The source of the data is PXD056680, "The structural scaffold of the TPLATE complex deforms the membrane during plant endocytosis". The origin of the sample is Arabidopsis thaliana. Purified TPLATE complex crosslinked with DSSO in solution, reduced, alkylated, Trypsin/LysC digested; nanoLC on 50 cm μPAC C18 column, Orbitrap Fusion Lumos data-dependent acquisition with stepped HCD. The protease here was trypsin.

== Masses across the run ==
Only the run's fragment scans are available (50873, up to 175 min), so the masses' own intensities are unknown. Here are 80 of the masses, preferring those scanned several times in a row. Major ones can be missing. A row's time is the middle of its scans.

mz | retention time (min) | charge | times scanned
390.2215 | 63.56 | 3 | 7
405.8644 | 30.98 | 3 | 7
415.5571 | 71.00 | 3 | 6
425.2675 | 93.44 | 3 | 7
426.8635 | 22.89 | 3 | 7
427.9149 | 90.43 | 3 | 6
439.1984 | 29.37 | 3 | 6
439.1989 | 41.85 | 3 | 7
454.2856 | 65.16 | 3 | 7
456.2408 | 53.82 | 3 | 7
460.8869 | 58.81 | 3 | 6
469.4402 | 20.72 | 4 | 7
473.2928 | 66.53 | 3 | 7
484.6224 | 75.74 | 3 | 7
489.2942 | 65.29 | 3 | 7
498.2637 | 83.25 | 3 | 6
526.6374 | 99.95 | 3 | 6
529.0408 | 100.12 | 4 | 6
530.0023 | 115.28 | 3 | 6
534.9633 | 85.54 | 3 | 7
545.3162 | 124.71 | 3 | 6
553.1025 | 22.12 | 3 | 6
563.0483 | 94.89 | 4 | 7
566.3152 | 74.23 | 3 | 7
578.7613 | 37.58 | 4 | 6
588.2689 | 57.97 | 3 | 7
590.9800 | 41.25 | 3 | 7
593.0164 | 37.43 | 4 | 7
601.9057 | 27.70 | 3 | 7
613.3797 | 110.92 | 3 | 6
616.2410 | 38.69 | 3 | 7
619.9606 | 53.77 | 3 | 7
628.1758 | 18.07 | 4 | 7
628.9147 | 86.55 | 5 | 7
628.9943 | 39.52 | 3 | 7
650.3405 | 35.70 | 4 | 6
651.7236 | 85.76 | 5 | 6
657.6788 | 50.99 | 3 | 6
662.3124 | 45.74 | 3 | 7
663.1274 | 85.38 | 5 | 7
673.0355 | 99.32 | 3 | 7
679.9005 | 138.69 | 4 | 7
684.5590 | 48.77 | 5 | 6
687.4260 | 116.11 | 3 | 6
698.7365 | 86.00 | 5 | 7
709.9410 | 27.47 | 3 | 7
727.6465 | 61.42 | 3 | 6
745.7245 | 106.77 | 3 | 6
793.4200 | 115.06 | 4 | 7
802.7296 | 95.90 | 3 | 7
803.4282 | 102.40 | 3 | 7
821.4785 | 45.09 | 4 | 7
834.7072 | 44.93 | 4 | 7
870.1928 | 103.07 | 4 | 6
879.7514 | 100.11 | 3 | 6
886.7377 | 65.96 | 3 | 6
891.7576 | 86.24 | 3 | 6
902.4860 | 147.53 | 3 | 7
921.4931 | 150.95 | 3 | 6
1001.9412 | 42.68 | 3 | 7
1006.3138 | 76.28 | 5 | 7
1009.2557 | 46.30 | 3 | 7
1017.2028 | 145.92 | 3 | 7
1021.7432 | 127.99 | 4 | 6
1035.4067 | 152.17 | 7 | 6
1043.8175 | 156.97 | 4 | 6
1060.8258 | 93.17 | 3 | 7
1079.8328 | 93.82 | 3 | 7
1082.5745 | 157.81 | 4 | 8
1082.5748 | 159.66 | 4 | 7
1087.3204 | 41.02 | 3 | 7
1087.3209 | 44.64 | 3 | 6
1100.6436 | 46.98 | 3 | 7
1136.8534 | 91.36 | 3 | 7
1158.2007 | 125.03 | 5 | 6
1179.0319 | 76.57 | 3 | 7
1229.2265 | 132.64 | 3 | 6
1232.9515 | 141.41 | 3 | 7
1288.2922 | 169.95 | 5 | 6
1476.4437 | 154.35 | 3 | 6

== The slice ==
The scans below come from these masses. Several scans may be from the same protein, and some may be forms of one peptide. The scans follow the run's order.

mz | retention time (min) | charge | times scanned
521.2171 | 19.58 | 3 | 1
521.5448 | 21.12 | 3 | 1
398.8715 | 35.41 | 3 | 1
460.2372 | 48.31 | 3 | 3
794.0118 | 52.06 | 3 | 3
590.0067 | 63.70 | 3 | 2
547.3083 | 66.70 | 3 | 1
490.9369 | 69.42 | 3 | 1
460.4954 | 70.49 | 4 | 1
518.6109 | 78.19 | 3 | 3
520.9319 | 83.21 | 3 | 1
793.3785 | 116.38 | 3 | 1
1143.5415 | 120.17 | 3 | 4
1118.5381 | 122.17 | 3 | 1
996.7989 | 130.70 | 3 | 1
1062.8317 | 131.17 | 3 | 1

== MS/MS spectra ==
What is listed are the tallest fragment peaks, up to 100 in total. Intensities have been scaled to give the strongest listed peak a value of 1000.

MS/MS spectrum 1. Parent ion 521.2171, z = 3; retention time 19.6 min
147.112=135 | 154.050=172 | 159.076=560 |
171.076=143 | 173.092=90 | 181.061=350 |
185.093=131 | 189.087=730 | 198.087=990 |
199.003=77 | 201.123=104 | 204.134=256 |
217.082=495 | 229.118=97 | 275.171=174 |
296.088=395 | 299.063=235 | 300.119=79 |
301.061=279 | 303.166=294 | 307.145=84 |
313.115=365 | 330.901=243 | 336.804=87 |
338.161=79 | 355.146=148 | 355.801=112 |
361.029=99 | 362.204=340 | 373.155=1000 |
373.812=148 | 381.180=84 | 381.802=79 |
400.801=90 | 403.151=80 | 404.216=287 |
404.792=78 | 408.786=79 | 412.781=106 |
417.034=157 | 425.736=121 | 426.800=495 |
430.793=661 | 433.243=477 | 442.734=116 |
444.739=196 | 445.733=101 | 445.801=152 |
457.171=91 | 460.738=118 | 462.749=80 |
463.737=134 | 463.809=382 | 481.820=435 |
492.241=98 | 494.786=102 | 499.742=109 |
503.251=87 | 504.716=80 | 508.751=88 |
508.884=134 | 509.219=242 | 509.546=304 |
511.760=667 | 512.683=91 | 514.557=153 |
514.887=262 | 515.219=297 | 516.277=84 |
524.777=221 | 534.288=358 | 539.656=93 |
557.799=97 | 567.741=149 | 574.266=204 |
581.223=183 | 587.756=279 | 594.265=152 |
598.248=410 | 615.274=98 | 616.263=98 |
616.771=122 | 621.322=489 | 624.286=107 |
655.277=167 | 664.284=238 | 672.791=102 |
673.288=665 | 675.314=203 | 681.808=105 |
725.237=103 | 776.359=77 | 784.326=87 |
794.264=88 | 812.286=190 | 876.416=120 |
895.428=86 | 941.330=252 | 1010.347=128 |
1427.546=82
Peaks accounted for:
mz,ion
147.112,y1 +K
204.134,y2 +G
275.171,y3 +A
362.204,y4 +S
433.243,y5 +A
534.288,y6 +T
621.322,y7 +S
587.756,y12^2
616.263,y13^2 +G
673.288,y14^2 +N
217.082,b2 +SE
812.286,b8
941.330,b9 +E
173.092,y4-NH3^2
516.277,y6-H2O
664.284,y14-H2O^2
313.115,b3-H2O
794.264,b8-H2O
1010.347,b10-H2O
189.087,a2
515.219,precursor-H2O^3
Peptide candidates:
* SENGHDDGESTASAGK (confidence 99%)

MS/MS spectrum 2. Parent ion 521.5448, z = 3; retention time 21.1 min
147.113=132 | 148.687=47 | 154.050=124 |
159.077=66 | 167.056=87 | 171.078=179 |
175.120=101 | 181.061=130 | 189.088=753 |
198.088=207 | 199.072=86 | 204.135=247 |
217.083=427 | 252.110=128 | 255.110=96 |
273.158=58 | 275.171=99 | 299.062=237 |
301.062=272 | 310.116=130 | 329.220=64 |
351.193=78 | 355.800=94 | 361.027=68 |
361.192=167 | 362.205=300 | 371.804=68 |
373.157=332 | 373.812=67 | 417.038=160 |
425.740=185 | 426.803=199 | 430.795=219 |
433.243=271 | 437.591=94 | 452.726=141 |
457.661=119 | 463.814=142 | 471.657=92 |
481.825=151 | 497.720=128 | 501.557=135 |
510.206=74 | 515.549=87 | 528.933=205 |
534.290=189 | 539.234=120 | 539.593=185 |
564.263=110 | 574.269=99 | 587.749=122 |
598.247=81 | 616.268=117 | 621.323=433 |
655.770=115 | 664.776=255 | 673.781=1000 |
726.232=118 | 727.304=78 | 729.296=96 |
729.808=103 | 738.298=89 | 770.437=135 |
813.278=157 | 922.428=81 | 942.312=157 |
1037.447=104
Relative to scan 1, the neutral mass is about 0.98 Da heavier. Recurring here: scan 1's y2, y3, y4, y5, y6, y7, y12^2 and y13^2. Moved by the same mass, divided by the ion's charge: scan 1's b8 to 813.278, b9 to 942.312, y14^2 to 673.781.
Peaks accounted for:
mz,ion
147.113,y1 +K
204.135,y2 +G
275.171,y3 +A
362.205,y4 +S
433.243,y5 +A
534.290,y6 +T
621.323,y7 +S
922.428,y10 +DGE
1037.447,y11 +D
587.749,y12^2 +H
616.268,y13^2 +G
673.781,y14^2 +N[Deamidated]
738.298,y15^2 +E
217.083,b2 +SE
813.278,b8
942.312,b9 +E
471.657,b9^2
664.776,y14-H2O^2
729.296,y15-H2O^2
199.072,b2-H2O
189.088,a2
515.549,precursor-H2O^3
159.077,internal-AS
310.116,internal-N[Deamidated]GH
Peptide candidates:
* SEN[Deamidated]GHDDGESTASAGK (confidence 99%)

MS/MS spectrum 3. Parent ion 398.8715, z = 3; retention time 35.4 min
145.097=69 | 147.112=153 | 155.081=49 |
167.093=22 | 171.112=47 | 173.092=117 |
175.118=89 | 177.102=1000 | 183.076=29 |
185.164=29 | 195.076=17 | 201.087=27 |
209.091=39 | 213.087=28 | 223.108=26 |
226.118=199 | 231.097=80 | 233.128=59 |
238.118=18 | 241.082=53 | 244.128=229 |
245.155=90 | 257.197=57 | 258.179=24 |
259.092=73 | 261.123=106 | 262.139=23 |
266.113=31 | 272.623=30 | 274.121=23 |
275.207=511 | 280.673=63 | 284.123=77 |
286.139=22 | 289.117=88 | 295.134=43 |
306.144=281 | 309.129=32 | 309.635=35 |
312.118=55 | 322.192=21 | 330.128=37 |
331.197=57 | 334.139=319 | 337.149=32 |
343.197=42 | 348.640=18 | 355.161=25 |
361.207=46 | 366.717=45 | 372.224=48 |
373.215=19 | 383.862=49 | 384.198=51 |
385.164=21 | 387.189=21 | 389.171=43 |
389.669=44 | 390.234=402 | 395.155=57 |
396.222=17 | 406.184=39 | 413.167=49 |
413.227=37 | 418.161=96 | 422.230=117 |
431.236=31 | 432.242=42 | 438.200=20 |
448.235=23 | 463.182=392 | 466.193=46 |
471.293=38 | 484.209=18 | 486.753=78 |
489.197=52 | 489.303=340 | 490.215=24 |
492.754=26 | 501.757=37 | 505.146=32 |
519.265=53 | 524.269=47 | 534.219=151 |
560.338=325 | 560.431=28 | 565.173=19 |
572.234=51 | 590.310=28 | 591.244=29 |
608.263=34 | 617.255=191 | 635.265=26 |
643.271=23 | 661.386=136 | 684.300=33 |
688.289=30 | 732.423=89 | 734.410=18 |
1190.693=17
Peaks accounted for:
mz,ion
147.112,y1 +K
275.207,y2 +K
390.234,y3 +D
489.303,y4 +V
245.155,y4^2
560.338,y5 +A
280.673,y5^2
661.386,y6 +T
331.197,y6^2
732.423,y7 +A
366.717,y7^2
431.236,y8^2 +E
334.139,b2 +[Carbamidomethyl]-FE
463.182,b3 +E
534.219,b4 +A
635.265,b5 +T
257.197,y2-H2O
258.179,y2-NH3
372.224,y3-H2O
471.293,y4-H2O
322.192,y6-H2O^2
422.230,y8-H2O^2
486.753,y9-H2O^2
617.255,b5-H2O
688.289,b6-H2O
177.102,a1
306.144,a2
145.097,internal-AT-CO
155.081,internal-AT-H2O
171.112,internal-AV
173.092,internal-AT
183.076,internal-EA-H2O
201.087,internal-EA
231.097,internal-EE-CO
241.082,internal-EE-H2O
244.128,internal-DK
259.092,internal-EE
286.139,internal-AVD
312.118,internal-EEA-H2O
330.128,internal-EEA
343.197,internal-VDK
387.189,internal-TAVD
Peptide candidates:
* [Carbamidomethyl]-FEEATAVDKK (confidence 75%)
* FE[Carbamidomethyl]EATAVDKK (confidence 15%)
The doubt is over which residue is modified.

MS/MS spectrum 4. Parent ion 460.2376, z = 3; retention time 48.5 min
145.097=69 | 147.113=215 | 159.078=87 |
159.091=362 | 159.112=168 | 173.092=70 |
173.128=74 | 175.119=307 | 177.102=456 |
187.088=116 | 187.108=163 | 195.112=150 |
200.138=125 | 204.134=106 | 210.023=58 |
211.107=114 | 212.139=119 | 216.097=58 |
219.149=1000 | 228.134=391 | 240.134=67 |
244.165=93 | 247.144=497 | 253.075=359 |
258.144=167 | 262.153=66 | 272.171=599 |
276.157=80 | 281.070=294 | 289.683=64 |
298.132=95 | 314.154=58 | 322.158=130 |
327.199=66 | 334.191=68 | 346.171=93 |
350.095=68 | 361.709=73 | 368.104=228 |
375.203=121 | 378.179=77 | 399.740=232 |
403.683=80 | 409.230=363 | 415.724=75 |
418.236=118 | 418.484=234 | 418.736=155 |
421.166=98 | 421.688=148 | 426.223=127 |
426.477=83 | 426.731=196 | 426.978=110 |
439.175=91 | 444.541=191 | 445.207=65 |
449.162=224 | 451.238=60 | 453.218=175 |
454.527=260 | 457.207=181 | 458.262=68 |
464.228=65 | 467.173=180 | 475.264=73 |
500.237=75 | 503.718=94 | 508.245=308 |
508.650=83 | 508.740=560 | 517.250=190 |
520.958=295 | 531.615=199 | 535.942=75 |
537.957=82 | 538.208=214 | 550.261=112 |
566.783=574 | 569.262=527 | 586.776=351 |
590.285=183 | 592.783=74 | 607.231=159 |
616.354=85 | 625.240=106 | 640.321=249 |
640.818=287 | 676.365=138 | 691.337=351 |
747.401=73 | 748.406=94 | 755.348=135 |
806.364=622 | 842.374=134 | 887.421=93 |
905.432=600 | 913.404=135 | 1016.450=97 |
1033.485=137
Peaks accounted for:
mz,ion
147.113,y1 +K
204.134,y2 +G
475.264,y4 +RD
590.285,y5 +D
691.337,y6 +T
346.171,y6^2
806.364,y7 +D
403.683,y7^2
905.432,y8 +V
453.218,y8^2
1033.485,y9 +Q
517.250,y9^2
566.783,y10^2 +V
640.321,y11^2 +F
247.144,b2 +VF
187.108,y2-NH3
1016.450,y9-NH3
508.245,y9-H2O^2
508.740,y9-NH3^2
887.421,b8-NH3
219.149,a2
375.203,internal-FVQ
640.818,y11^2+i
Peptide candidates:
* VFVQVDTDRDGK (confidence 99%)

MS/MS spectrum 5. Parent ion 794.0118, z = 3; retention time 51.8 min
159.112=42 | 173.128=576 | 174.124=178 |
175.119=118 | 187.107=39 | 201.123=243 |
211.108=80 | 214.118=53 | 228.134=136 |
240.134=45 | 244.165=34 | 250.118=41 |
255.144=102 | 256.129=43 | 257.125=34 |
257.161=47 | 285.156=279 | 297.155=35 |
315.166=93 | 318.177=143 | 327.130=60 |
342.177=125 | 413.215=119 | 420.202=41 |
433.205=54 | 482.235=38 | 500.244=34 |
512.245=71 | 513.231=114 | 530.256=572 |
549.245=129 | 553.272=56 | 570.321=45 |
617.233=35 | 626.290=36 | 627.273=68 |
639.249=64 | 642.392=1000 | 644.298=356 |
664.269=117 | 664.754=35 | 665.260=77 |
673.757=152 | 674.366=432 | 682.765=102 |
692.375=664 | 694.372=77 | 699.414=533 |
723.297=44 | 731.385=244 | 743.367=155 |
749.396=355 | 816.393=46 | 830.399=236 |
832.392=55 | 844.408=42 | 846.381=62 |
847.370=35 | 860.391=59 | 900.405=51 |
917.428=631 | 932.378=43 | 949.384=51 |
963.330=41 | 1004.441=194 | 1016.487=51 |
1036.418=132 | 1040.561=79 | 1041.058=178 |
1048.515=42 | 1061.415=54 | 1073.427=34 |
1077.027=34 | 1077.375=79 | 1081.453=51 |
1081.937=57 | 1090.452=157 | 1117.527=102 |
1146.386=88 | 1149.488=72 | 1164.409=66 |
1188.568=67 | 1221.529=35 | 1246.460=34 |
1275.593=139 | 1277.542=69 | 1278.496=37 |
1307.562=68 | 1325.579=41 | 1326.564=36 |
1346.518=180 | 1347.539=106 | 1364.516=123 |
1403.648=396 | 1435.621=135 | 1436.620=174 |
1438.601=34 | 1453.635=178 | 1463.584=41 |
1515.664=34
Peaks accounted for:
mz,ion
318.177,y3 +NGK
433.205,y4 +D
530.256,y5 +P
644.298,y6 +N
743.367,y7 +V
830.399,y8 +S
917.428,y9 +S
1090.452,y20^2
201.123,b2 +TV
315.166,b3 +N
932.378,b8
1061.415,b9 +E
639.249,b11^2 +TD
1364.516,b12 +S
682.765,b12^2
1463.584,b13 +V
187.107,y2-NH3
512.245,y5-H2O
513.231,y5-NH3
626.290,y6-H2O
627.273,y6-NH3
900.405,y9-NH3
500.244,y10-NH3^2
1081.453,y20-H2O^2
1081.937,y20-NH3^2
297.155,b3-H2O
1346.518,b12-H2O
673.757,b12-H2O^2
723.297,b13-H2O^2
173.128,a2
327.130,internal-NPD
Peptide candidates:
* TVNYDSHDETDSVSSVNPDNGK (confidence 99%)

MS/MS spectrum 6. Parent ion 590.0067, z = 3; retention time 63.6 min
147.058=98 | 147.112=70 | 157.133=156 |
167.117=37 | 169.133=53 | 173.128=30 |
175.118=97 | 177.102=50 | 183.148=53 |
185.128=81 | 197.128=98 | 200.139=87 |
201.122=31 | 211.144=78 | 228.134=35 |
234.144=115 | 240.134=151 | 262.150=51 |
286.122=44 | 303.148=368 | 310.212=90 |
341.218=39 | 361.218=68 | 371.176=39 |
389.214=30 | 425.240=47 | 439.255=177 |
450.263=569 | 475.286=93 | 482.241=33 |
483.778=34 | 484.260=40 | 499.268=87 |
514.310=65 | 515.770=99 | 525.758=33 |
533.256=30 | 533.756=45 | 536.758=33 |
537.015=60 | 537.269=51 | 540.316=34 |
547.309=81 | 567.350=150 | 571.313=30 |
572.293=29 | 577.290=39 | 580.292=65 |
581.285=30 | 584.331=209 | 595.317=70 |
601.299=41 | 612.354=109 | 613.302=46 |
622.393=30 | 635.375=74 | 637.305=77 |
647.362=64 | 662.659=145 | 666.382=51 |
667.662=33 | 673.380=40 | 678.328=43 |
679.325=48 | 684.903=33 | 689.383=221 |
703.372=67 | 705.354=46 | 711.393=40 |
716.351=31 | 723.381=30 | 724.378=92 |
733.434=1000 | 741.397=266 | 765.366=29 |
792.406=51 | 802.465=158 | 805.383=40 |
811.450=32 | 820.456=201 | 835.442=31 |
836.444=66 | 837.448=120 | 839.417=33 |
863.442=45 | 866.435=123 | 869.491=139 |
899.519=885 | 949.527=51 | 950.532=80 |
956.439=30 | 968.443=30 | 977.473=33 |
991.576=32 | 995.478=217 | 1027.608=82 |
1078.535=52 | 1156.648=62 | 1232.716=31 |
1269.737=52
Peaks accounted for:
mz,ion
147.112,y1 +K
234.144,y2 +S
475.286,y4 +QL
689.383,y6 +VD
802.465,y7 +L
899.519,y8 +P
450.263,y8^2
1027.608,y9 +K
514.310,y9^2
1156.648,y10 +E
1269.737,y11 +L
635.375,y11^2
684.903,y12^2 +V
733.434,y13^2 +P
303.148,b2 +[Carbamyl]-KM
499.268,b4 +PV
612.354,b5 +L
741.397,b6 +E
869.491,b7 +K
483.778,b8^2 +P
540.316,b9^2 +L
647.362,b11^2 +VD
711.393,b12^2 +Q
811.450,b14^2 +LS
286.122,b2-NH3
482.241,b4-NH3
723.381,b6-H2O
584.331,precursor-NH3^3
169.133,internal-PV-CO
173.128,internal-LS-CO
183.148,internal-PL-CO
197.128,internal-PV
201.122,internal-LS
211.144,internal-PL
310.212,internal-PVL
425.240,internal-PLVD
439.255,internal-PVLE
567.350,internal-PVLEK
666.382,internal-PLVDQL
Peptide candidates:
* [Carbamyl]-KMPVLEKPLVDQLSK (confidence 40%)

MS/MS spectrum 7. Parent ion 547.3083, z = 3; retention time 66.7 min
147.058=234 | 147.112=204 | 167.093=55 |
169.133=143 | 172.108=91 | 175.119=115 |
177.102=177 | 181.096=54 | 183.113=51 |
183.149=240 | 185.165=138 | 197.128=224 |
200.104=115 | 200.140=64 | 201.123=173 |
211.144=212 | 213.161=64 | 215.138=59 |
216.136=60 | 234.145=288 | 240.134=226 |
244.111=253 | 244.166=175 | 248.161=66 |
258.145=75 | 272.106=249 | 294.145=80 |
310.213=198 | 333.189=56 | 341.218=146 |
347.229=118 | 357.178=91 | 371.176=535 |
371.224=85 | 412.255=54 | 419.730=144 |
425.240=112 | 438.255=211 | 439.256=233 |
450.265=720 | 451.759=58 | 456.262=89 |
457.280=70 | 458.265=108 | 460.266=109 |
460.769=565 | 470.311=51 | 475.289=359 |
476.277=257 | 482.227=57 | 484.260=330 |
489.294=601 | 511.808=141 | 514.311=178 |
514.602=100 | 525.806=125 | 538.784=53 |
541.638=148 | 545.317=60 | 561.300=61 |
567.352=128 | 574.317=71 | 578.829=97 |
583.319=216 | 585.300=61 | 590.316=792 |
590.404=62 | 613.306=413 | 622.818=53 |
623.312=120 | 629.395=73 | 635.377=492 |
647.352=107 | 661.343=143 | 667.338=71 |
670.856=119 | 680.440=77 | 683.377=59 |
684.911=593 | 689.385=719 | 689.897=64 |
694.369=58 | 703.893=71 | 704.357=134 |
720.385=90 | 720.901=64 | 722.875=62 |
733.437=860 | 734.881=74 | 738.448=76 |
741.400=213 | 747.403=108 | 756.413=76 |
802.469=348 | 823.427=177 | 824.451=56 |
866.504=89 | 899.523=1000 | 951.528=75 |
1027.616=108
Peaks accounted for:
mz,ion
147.112,y1 +K
234.145,y2 +S
347.229,y3 +L
475.289,y4 +Q
590.316,y5 +D
689.385,y6 +V
802.469,y7 +L
899.523,y8 +P
450.265,y8^2
1027.616,y9 +K
514.311,y9^2
578.829,y10^2 +E
635.377,y11^2 +L
684.911,y12^2 +V
733.437,y13^2 +P
489.294,y13^3
272.106,b2 +[Carbamyl]-MP
371.176,b3 +V
484.260,b4 +L
613.306,b5 +E
741.400,b6 +K
419.730,b7^2 +P
951.528,b8 +L
476.277,b8^2
525.806,b9^2 +V
583.319,b10^2 +D
647.352,b11^2 +Q
703.893,b12^2 +L
747.403,b13^2 +S
216.136,y2-H2O
457.280,y4-H2O
458.265,y4-NH3
574.317,b10-H2O^2
147.058,a1
244.111,a2
456.262,a4
541.638,precursor-NH3^3
169.133,internal-PV-CO
183.113,internal-LS-H2O
183.149,internal-PL-CO
185.165,internal-VL-CO
197.128,internal-PV
201.123,internal-LS
211.144,internal-PL
213.161,internal-VL
240.134,internal-EK-H2O
258.145,internal-EK
310.213,internal-PVL
357.178,internal-DQL
425.240,internal-PLVD
439.256,internal-PVLE
567.352,internal-PVLEK
Peptide candidates:
* [Carbamyl]-MPVLEKPLVDQLSK (confidence 50%)

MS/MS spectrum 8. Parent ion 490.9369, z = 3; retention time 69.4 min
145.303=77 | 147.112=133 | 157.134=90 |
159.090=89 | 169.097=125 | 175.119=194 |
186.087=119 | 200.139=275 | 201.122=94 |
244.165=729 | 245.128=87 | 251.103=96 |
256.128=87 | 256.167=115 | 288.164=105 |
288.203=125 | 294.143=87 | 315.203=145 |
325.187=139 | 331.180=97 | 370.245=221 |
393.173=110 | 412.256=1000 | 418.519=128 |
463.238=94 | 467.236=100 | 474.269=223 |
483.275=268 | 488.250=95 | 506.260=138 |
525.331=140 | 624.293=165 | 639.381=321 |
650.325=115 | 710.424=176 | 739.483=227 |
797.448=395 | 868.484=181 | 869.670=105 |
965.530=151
Peaks accounted for:
mz,ion
147.112,y1 +K
244.165,y2 +P
315.203,y3 +A
412.256,y4 +P
525.331,y5 +I
639.381,y6 +N
710.424,y7 +A
797.448,y8 +S
868.484,y9 +A
965.530,y10 +P
483.275,y10^2
256.167,b3 +AAI
506.260,b5 +YS
474.269,y10-H2O^2
488.250,b5-H2O
169.097,internal-PA
186.087,internal-AN
251.103,internal-YS
256.128,internal-SPA
325.187,internal-NIP
Peptide candidates:
* AAIYSPASANIPAPK (confidence 99%)

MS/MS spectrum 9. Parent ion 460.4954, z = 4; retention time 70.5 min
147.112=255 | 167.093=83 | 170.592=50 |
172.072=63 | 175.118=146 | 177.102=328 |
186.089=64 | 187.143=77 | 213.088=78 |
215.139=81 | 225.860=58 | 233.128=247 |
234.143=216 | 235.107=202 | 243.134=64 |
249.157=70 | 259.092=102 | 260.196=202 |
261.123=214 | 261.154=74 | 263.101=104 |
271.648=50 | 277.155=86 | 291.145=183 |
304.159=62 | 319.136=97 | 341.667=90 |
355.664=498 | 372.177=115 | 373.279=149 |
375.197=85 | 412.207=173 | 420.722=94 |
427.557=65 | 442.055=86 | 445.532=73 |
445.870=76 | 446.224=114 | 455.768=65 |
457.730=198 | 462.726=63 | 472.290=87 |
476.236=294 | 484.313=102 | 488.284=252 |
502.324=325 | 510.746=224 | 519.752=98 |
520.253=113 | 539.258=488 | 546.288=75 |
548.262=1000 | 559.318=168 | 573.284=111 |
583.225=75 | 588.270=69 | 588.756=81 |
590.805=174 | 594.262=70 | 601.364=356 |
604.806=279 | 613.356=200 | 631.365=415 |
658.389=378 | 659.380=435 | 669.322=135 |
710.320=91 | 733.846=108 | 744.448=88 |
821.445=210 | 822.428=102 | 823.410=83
Peaks accounted for:
mz,ion
147.112,y1 +K
260.196,y2 +I
373.279,y3 +L
187.143,y3^2
502.324,y4 +E
631.365,y5 +E
744.448,y6 +L
710.320,b5
355.664,b5^2
823.410,b6 +I
412.207,b6^2
476.236,b7^2 +Q
519.752,b8^2 +S
548.262,b9^2 +G
604.806,b10^2 +L
669.322,b11^2 +E
733.846,b12^2 +E
484.313,y4-H2O
613.356,y5-H2O
510.746,b8-H2O^2
539.258,b9-H2O^2
215.139,internal-LE-CO
243.134,internal-LE
259.092,internal-EE
372.177,internal-LEE
520.253,b8^2+i
Peptide candidates:
* ERTEH[Carbamidomethyl]IQSGLEELIK (confidence 45%)
* E[Carbamidomethyl]RTEHIQSGLEELIK (confidence 10%)
* ERTE[Carbamidomethyl]HIQSGLEELIK (confidence 10%)
* [Carbamidomethyl]-ERTEHIQSGLEELIK (confidence 5%)
The doubt is over which residue is modified.

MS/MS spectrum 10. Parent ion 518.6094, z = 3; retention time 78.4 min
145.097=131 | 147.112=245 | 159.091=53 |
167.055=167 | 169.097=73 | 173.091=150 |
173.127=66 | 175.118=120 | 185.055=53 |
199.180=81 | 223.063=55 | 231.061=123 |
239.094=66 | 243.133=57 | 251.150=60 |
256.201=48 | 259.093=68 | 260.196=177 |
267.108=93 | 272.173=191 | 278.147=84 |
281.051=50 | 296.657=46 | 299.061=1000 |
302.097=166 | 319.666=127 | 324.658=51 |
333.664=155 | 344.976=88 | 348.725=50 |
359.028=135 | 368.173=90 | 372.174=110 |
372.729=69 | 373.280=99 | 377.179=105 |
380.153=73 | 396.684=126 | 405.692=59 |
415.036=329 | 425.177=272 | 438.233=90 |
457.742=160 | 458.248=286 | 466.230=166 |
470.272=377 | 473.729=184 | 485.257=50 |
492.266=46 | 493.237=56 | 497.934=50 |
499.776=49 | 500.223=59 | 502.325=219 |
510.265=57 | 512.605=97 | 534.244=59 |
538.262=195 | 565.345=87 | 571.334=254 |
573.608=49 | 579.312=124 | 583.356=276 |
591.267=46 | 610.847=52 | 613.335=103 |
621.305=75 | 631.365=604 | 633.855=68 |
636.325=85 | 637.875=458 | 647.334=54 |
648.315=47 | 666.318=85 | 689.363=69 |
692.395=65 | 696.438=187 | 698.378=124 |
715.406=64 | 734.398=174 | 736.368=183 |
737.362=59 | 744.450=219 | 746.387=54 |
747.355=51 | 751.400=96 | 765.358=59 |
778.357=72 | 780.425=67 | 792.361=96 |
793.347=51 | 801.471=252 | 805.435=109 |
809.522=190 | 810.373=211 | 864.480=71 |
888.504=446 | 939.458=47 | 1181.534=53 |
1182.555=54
Peaks accounted for:
mz,ion
147.112,y1 +K
260.196,y2 +I
373.280,y3 +L
502.325,y4 +E
631.365,y5 +E
744.450,y6 +L
372.729,y6^2
801.471,y7 +G
888.504,y8 +S
633.855,y11^2 +HIQ
698.378,y12^2 +E
425.177,b3 +[Carbamidomethyl]-TEH
538.262,b4 +I
666.318,b5 +Q
333.664,b5^2
377.179,b6^2 +S
810.373,b7 +G
405.692,b7^2
1181.534,b10 +LEE
591.267,b10^2
499.776,y9-H2O^2
689.363,y12-H2O^2
648.315,b5-H2O
324.658,b5-H2O^2
368.173,b6-H2O^2
792.361,b7-H2O
793.347,b7-NH3
396.684,b7-H2O^2
510.265,a4
512.605,precursor-H2O^3
372.174,internal-LEE
485.257,internal-LEEL
Peptide candidates:
* [Carbamidomethyl]-TEHIQSGLEELIK (confidence 75%)
* TE[Carbamidomethyl]HIQSGLEELIK (confidence 5%)
The doubt is over which residue is modified.

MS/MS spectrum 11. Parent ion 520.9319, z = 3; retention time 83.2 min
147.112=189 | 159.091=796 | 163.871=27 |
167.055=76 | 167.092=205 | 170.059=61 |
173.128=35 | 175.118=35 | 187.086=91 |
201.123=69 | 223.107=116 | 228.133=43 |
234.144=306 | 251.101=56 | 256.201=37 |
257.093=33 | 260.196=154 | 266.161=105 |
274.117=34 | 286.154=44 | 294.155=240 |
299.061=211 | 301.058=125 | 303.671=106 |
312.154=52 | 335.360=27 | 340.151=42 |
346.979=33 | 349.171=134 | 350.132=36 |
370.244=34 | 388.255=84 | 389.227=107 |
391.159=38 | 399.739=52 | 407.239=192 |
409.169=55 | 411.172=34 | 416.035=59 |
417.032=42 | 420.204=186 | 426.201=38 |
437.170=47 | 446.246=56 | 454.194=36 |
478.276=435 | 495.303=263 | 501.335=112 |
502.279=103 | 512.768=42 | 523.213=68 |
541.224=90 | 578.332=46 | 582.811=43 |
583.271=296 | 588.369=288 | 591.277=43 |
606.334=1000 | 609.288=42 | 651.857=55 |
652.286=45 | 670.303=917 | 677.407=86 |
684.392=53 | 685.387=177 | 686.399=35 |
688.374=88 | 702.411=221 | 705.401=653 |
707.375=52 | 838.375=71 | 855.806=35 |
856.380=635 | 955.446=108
Peaks accounted for:
mz,ion
147.112,y1 +K
234.144,y2 +S
349.171,y3 +D
420.204,y4 +A
583.271,y5 +Y
670.303,y6 +S
856.380,y7 +W
955.446,y8 +V
294.155,b2 +[Carbamidomethyl]-HV
407.239,b3 +L
478.276,b4 +A
606.334,b5 +Q
303.671,b5^2
705.401,b6 +V
446.246,b7^2 +W
652.286,y6-H2O
838.375,y7-H2O
389.227,b3-H2O
688.374,b6-NH3
167.092,a1
266.161,a2
677.407,a6
223.107,internal-SY-CO
228.133,internal-QV
251.101,internal-SY
274.117,internal-WS
286.154,internal-VW
350.132,internal-YAD
159.091,imm(W)
Peptide candidates:
* [Carbamidomethyl]-HVLAQVWSYADSK (confidence 40%)
* H[Carbamidomethyl]VLAQVWSYADSK (confidence 35%)
The doubt is over which residue is modified.

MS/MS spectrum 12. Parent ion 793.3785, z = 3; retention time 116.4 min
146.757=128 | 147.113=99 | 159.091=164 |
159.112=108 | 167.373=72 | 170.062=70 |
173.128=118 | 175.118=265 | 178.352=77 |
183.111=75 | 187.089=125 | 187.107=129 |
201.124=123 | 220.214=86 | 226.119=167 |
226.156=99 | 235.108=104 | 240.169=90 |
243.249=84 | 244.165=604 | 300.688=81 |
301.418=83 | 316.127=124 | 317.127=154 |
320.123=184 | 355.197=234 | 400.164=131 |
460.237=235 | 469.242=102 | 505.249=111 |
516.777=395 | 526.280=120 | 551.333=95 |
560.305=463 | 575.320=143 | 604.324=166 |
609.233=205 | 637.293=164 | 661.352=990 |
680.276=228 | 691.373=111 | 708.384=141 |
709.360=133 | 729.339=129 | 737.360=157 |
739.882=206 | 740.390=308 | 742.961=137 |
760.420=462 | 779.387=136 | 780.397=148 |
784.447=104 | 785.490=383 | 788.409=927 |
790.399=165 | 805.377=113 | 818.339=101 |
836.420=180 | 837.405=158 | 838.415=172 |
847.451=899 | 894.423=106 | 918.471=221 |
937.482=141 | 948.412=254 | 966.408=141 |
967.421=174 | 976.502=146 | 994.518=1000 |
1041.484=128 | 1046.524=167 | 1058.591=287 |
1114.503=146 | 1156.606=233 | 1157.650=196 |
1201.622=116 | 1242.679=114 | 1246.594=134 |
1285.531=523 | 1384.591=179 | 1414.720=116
Peaks accounted for:
mz,ion
147.113,y1 +K
244.165,y2 +P
560.305,y5 +STQ
661.352,y6 +T
760.420,y7 +V
847.451,y8 +S
994.518,y9 +F
316.127,b4
966.408,b10
1285.531,b13 +FGD
1384.591,b14 +V
226.156,y2-H2O
355.197,y3-NH3
976.502,y9-H2O
948.412,b10-H2O
320.123,internal-FGD
Peptide candidates:
* SGNGFTSDSLFGDVFSVTSTQPK (confidence 90%)

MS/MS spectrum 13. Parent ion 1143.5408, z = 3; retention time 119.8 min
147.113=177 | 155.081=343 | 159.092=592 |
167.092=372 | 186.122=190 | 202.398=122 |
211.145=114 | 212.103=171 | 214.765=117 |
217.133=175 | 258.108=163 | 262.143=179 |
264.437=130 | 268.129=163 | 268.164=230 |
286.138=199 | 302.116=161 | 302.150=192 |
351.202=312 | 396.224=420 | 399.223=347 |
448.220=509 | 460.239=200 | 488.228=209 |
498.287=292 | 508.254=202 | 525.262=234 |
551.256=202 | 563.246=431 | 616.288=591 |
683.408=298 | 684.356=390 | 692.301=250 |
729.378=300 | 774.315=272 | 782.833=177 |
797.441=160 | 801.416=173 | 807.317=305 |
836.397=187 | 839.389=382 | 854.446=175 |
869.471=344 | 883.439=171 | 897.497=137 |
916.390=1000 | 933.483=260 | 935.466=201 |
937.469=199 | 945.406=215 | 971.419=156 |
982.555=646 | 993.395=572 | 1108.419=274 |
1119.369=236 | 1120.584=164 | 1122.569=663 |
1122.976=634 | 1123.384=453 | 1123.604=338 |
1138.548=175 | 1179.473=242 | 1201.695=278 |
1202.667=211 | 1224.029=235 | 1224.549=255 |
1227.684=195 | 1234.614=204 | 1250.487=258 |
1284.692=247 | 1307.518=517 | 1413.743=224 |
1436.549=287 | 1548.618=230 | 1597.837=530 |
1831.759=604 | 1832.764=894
Peaks accounted for:
mz,ion
147.113,y1 +K
262.143,y2 +D
448.220,y3 +W
563.246,y4 +D
807.317,y6 +DE
993.395,y7 +W
1108.419,y8 +D
1179.473,y9 +A
1250.487,y10 +A
1307.518,y11 +G
1436.549,y12 +E
1831.759,y16
916.390,y16^2
1224.029,y21^2
186.122,b2 +GK
683.408,b7
869.471,b8 +E[Carbamidomethyl]
982.555,b9 +L
1597.837,b14
971.419,y17-H2O^2
258.108,internal-EGA
268.129,internal-PTS-H2O
268.164,internal-PGI
286.138,internal-PTS
302.150,internal-PFG
396.224,internal-QPGI
399.223,internal-LVE[Carbamidomethyl]
488.228,internal-PFGW
616.288,internal-PFGWQ
684.356,internal-PTSLVE[Carbamidomethyl]
159.092,imm(W)
1832.764,y16+i
Peptide candidates:
* GKPTSLVE[Carbamidomethyl]LPFGWQPGIQEGAADWDEDWDK (confidence 90%)

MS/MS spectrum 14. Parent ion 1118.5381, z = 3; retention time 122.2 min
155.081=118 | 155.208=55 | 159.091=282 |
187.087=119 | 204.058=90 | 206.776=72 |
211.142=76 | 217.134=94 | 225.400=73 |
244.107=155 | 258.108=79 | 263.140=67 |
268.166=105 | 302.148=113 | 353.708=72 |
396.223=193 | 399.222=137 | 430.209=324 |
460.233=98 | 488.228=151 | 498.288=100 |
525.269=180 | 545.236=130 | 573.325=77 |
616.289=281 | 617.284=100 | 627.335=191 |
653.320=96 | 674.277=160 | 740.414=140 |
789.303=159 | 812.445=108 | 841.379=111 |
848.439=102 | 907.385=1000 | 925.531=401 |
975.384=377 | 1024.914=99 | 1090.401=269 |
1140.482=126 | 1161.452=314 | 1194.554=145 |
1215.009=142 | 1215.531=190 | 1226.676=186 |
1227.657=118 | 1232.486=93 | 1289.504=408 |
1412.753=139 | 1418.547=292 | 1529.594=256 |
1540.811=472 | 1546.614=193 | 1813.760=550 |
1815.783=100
Peaks accounted for:
mz,ion
430.209,y3 +WD[Dehydrated]K
545.236,y4 +D
674.277,y5 +E
789.303,y6 +D
975.384,y7 +W
1090.401,y8 +D
1161.452,y9 +A
1232.486,y10 +A
1289.504,y11 +G
1418.547,y12 +E
1546.614,y13 +Q
1813.760,y16 +PGI
907.385,y16^2
812.445,b8
925.531,b9 +L
1226.676,b12 +PFG
1412.753,b13 +W
1540.811,b14 +Q
1529.594,y13-NH3
155.081,internal-PG
211.142,internal-LP
244.107,internal-GW
258.108,internal-QE
268.166,internal-PGI
302.148,internal-PFG
396.223,internal-QPGI
399.222,internal-PTSL
488.228,internal-PFGW
498.288,internal-PTSLV
525.269,internal-PGIQE
616.289,internal-PFGWQ
627.335,internal-PTSLVE
159.091,imm(W)
Peptide candidates:
* GKPTSLVELPFGWQPGIQEGAADWDEDWD[Dehydrated]K (confidence 85%)

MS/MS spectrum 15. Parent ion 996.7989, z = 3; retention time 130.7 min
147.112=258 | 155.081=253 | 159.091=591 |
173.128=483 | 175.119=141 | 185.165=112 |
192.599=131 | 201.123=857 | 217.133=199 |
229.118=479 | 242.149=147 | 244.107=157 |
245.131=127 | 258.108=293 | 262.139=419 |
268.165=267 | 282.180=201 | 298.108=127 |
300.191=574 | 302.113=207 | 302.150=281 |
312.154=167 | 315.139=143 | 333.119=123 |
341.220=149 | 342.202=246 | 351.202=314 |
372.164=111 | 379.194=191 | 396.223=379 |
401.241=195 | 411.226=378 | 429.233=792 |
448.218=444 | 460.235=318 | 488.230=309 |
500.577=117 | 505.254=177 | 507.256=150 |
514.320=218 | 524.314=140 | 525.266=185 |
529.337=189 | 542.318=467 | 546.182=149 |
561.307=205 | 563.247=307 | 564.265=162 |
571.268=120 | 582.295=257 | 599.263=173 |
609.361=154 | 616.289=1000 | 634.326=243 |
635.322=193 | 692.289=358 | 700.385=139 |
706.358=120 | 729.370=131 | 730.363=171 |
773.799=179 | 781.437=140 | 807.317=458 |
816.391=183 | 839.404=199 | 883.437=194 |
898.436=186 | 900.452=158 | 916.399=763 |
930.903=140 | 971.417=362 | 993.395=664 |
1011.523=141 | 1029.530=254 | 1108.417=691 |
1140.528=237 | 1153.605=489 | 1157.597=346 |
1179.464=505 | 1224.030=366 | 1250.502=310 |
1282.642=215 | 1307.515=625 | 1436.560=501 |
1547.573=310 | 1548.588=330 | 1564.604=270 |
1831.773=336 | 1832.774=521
Against scan 13, this peptide measures about 440.23 Da lighter. Recurring here: that scan's y8, y9, y10, y11, y12, y16, y16^2 and y21^2. Shifted by that mass: that scan's b9 to 542.318 (b5 here), b14 to 1157.597 (b10 here).
Peaks accounted for:
mz,ion
147.112,y1 +K
262.139,y2 +D
448.218,y3 +W
563.247,y4 +D
692.289,y5 +E
807.317,y6 +D
993.395,y7 +W
1108.417,y8 +D
1179.464,y9 +A
1250.502,y10 +A
1307.515,y11 +G
1436.560,y12 +E
1564.604,y13 +Q
1831.773,y16 +PGI
916.399,y16^2
1224.030,y21^2
201.123,b2 +SL
300.191,b3 +V
429.233,b4 +E
542.318,b5 +L
1029.530,b9
1157.597,b10 +Q
773.799,y13-H2O^2
971.417,y17-H2O^2
282.180,b3-H2O
411.226,b4-H2O
1011.523,b9-H2O
173.128,a2
401.241,a4
514.320,a5
155.081,internal-PG
229.118,internal-VE
242.149,internal-IQ
244.107,internal-GW
258.108,internal-QE
268.165,internal-PGI
302.113,internal-DW
302.150,internal-PFG
342.202,internal-LVE
372.164,internal-GWQ
396.223,internal-QPGI
488.230,internal-PFGW
525.266,internal-PGIQE
546.182,internal-DWDE
616.289,internal-PFGWQ
159.091,imm(W)
1832.774,y16+i
Peptide candidates:
* SLVELPFGWQPGIQEGAADWDEDWDK (confidence 99%)

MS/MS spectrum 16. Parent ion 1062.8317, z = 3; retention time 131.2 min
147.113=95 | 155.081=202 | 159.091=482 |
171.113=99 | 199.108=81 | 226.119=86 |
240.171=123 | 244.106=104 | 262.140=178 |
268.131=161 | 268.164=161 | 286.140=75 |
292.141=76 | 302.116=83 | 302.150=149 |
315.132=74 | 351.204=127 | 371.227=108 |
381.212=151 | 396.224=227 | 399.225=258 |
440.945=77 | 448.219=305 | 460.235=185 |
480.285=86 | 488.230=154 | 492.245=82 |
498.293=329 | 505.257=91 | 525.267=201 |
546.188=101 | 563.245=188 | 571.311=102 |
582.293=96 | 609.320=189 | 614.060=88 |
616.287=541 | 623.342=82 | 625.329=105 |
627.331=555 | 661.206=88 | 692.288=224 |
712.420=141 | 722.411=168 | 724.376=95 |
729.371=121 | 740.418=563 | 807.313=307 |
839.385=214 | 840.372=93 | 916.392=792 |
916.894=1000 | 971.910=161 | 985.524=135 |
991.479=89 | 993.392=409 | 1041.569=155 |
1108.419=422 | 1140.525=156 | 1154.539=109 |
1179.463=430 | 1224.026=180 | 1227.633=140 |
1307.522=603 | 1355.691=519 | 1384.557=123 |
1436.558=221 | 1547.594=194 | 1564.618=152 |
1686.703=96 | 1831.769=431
Relative to scan 15, this peptide measures about 198.10 Da heavier. Recurring here: that scan's y8, y9, y11, y12, y13, y16, y16^2 and y21^2. Moved by the same mass: that scan's b2 to 399.225 (b4 here), b3 to 498.293 (b5 here), b4 to 627.331 (b6 here), b5 to 740.418 (b7 here), b9 to 1227.633 (b11 here).
Peaks accounted for:
mz,ion
147.113,y1 +K
262.140,y2 +D
448.219,y3 +W
563.245,y4 +D
692.288,y5 +E
807.313,y6 +D
993.392,y7 +W
1108.419,y8 +D
1179.463,y9 +A
1307.522,y11 +GA
1436.558,y12 +E
1564.618,y13 +Q
1831.769,y16 +PGI
916.392,y16^2
1224.026,y21^2
199.108,b2 +PT
286.140,b3 +S
399.225,b4 +L
498.293,b5 +V
627.331,b6 +E
740.418,b7 +L
1041.569,b10 +PFG
1227.633,b11 +W
1355.691,b12 +Q
1547.594,y13-NH3
971.910,y17-NH3^2
268.131,b3-H2O
381.212,b4-H2O
480.285,b5-H2O
609.320,b6-H2O
722.411,b7-H2O
171.113,a2
371.227,a4
712.420,a7
155.081,internal-PG
226.119,internal-QP
244.106,internal-GW
268.164,internal-PGI
302.116,internal-DW
302.150,internal-PFG
315.132,internal-QEG
396.224,internal-QPGI
488.230,internal-PFGW
525.267,internal-PGIQE
616.287,internal-PFGWQ
159.091,imm(W)
916.894,y16^2+i
Peptide candidates:
* PTSLVELPFGWQPGIQEGAADWDEDWDK (confidence 99%)

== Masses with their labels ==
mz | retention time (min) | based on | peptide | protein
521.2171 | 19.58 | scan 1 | SENGHDDGESTASAGK | Calcium-binding EF hand family protein (A0A654ECX6)
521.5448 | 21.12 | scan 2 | SEN[Deamidated]GHDDGESTASAGK | Calcium-binding EF hand family protein (A0A654ECX6)
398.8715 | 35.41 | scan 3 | [Carbamidomethyl]-FEEATAVDKK (site uncertain) | Calcium-binding EF hand family protein (A0A654ECX6)
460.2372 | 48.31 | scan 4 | VFVQVDTDRDGK | Calcium-binding EF hand family protein (A0A654ECX6)
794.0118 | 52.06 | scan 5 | TVNYDSHDETDSVSSVNPDNGK | Calcium-binding EF hand family protein (A0A654ECX6)
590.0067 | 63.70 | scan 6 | [Carbamyl]-KMPVLEKPLVDQLSK (only a guess) | Calcium-binding EF hand family protein (A0A654ECX6), if the peptide is right
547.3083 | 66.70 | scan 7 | [Carbamyl]-MPVLEKPLVDQLSK (only a guess) | Calcium-binding EF hand family protein (A0A654ECX6), if the peptide is right
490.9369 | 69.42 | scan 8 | AAIYSPASANIPAPK | Calcium-binding EF hand family protein (A0A654ECX6)
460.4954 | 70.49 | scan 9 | ERTEH[Carbamidomethyl]IQSGLEELIK (only a guess) | Calcium-binding EF hand family protein (A0A654ECX6), if the peptide is right
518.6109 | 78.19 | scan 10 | [Carbamidomethyl]-TEHIQSGLEELIK (site uncertain) | Calcium-binding EF hand family protein (A0A654ECX6)
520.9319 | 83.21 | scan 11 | [Carbamidomethyl]-HVLAQVWSYADSK (only a guess) | Calcium-binding EF hand family protein (A0A654ECX6), if the peptide is right
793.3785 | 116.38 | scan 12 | SGNGFTSDSLFGDVFSVTSTQPK | Calcium-binding EF hand family protein (A0A654ECX6)
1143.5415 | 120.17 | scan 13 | GKPTSLVE[Carbamidomethyl]LPFGWQPGIQEGAADWDEDWDK | Calcium-binding EF hand family protein (A0A654ECX6)
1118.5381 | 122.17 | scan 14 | GKPTSLVELPFGWQPGIQEGAADWDEDWD[Dehydrated]K | Calcium-binding EF hand family protein (A0A654ECX6)
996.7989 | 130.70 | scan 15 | SLVELPFGWQPGIQEGAADWDEDWDK | Calcium-binding EF hand family protein (A0A654ECX6)
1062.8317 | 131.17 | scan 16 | PTSLVELPFGWQPGIQEGAADWDEDWDK | Calcium-binding EF hand family protein (A0A654ECX6)

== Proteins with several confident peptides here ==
- Scans 1, 2, 3, 4, 5, 8, 10, 12, 13, 14, 15 and 16: 10 peptides of Calcium-binding EF hand family protein (AN1_LOCUS2300, A0A654ECX6). These scans cover residues 90-104, 288-310, 431-442, 598-607, 746-758, 771-800 and 905-942 of its 1248 residues. Scans 6, 7, 9 and 11 may belong here too.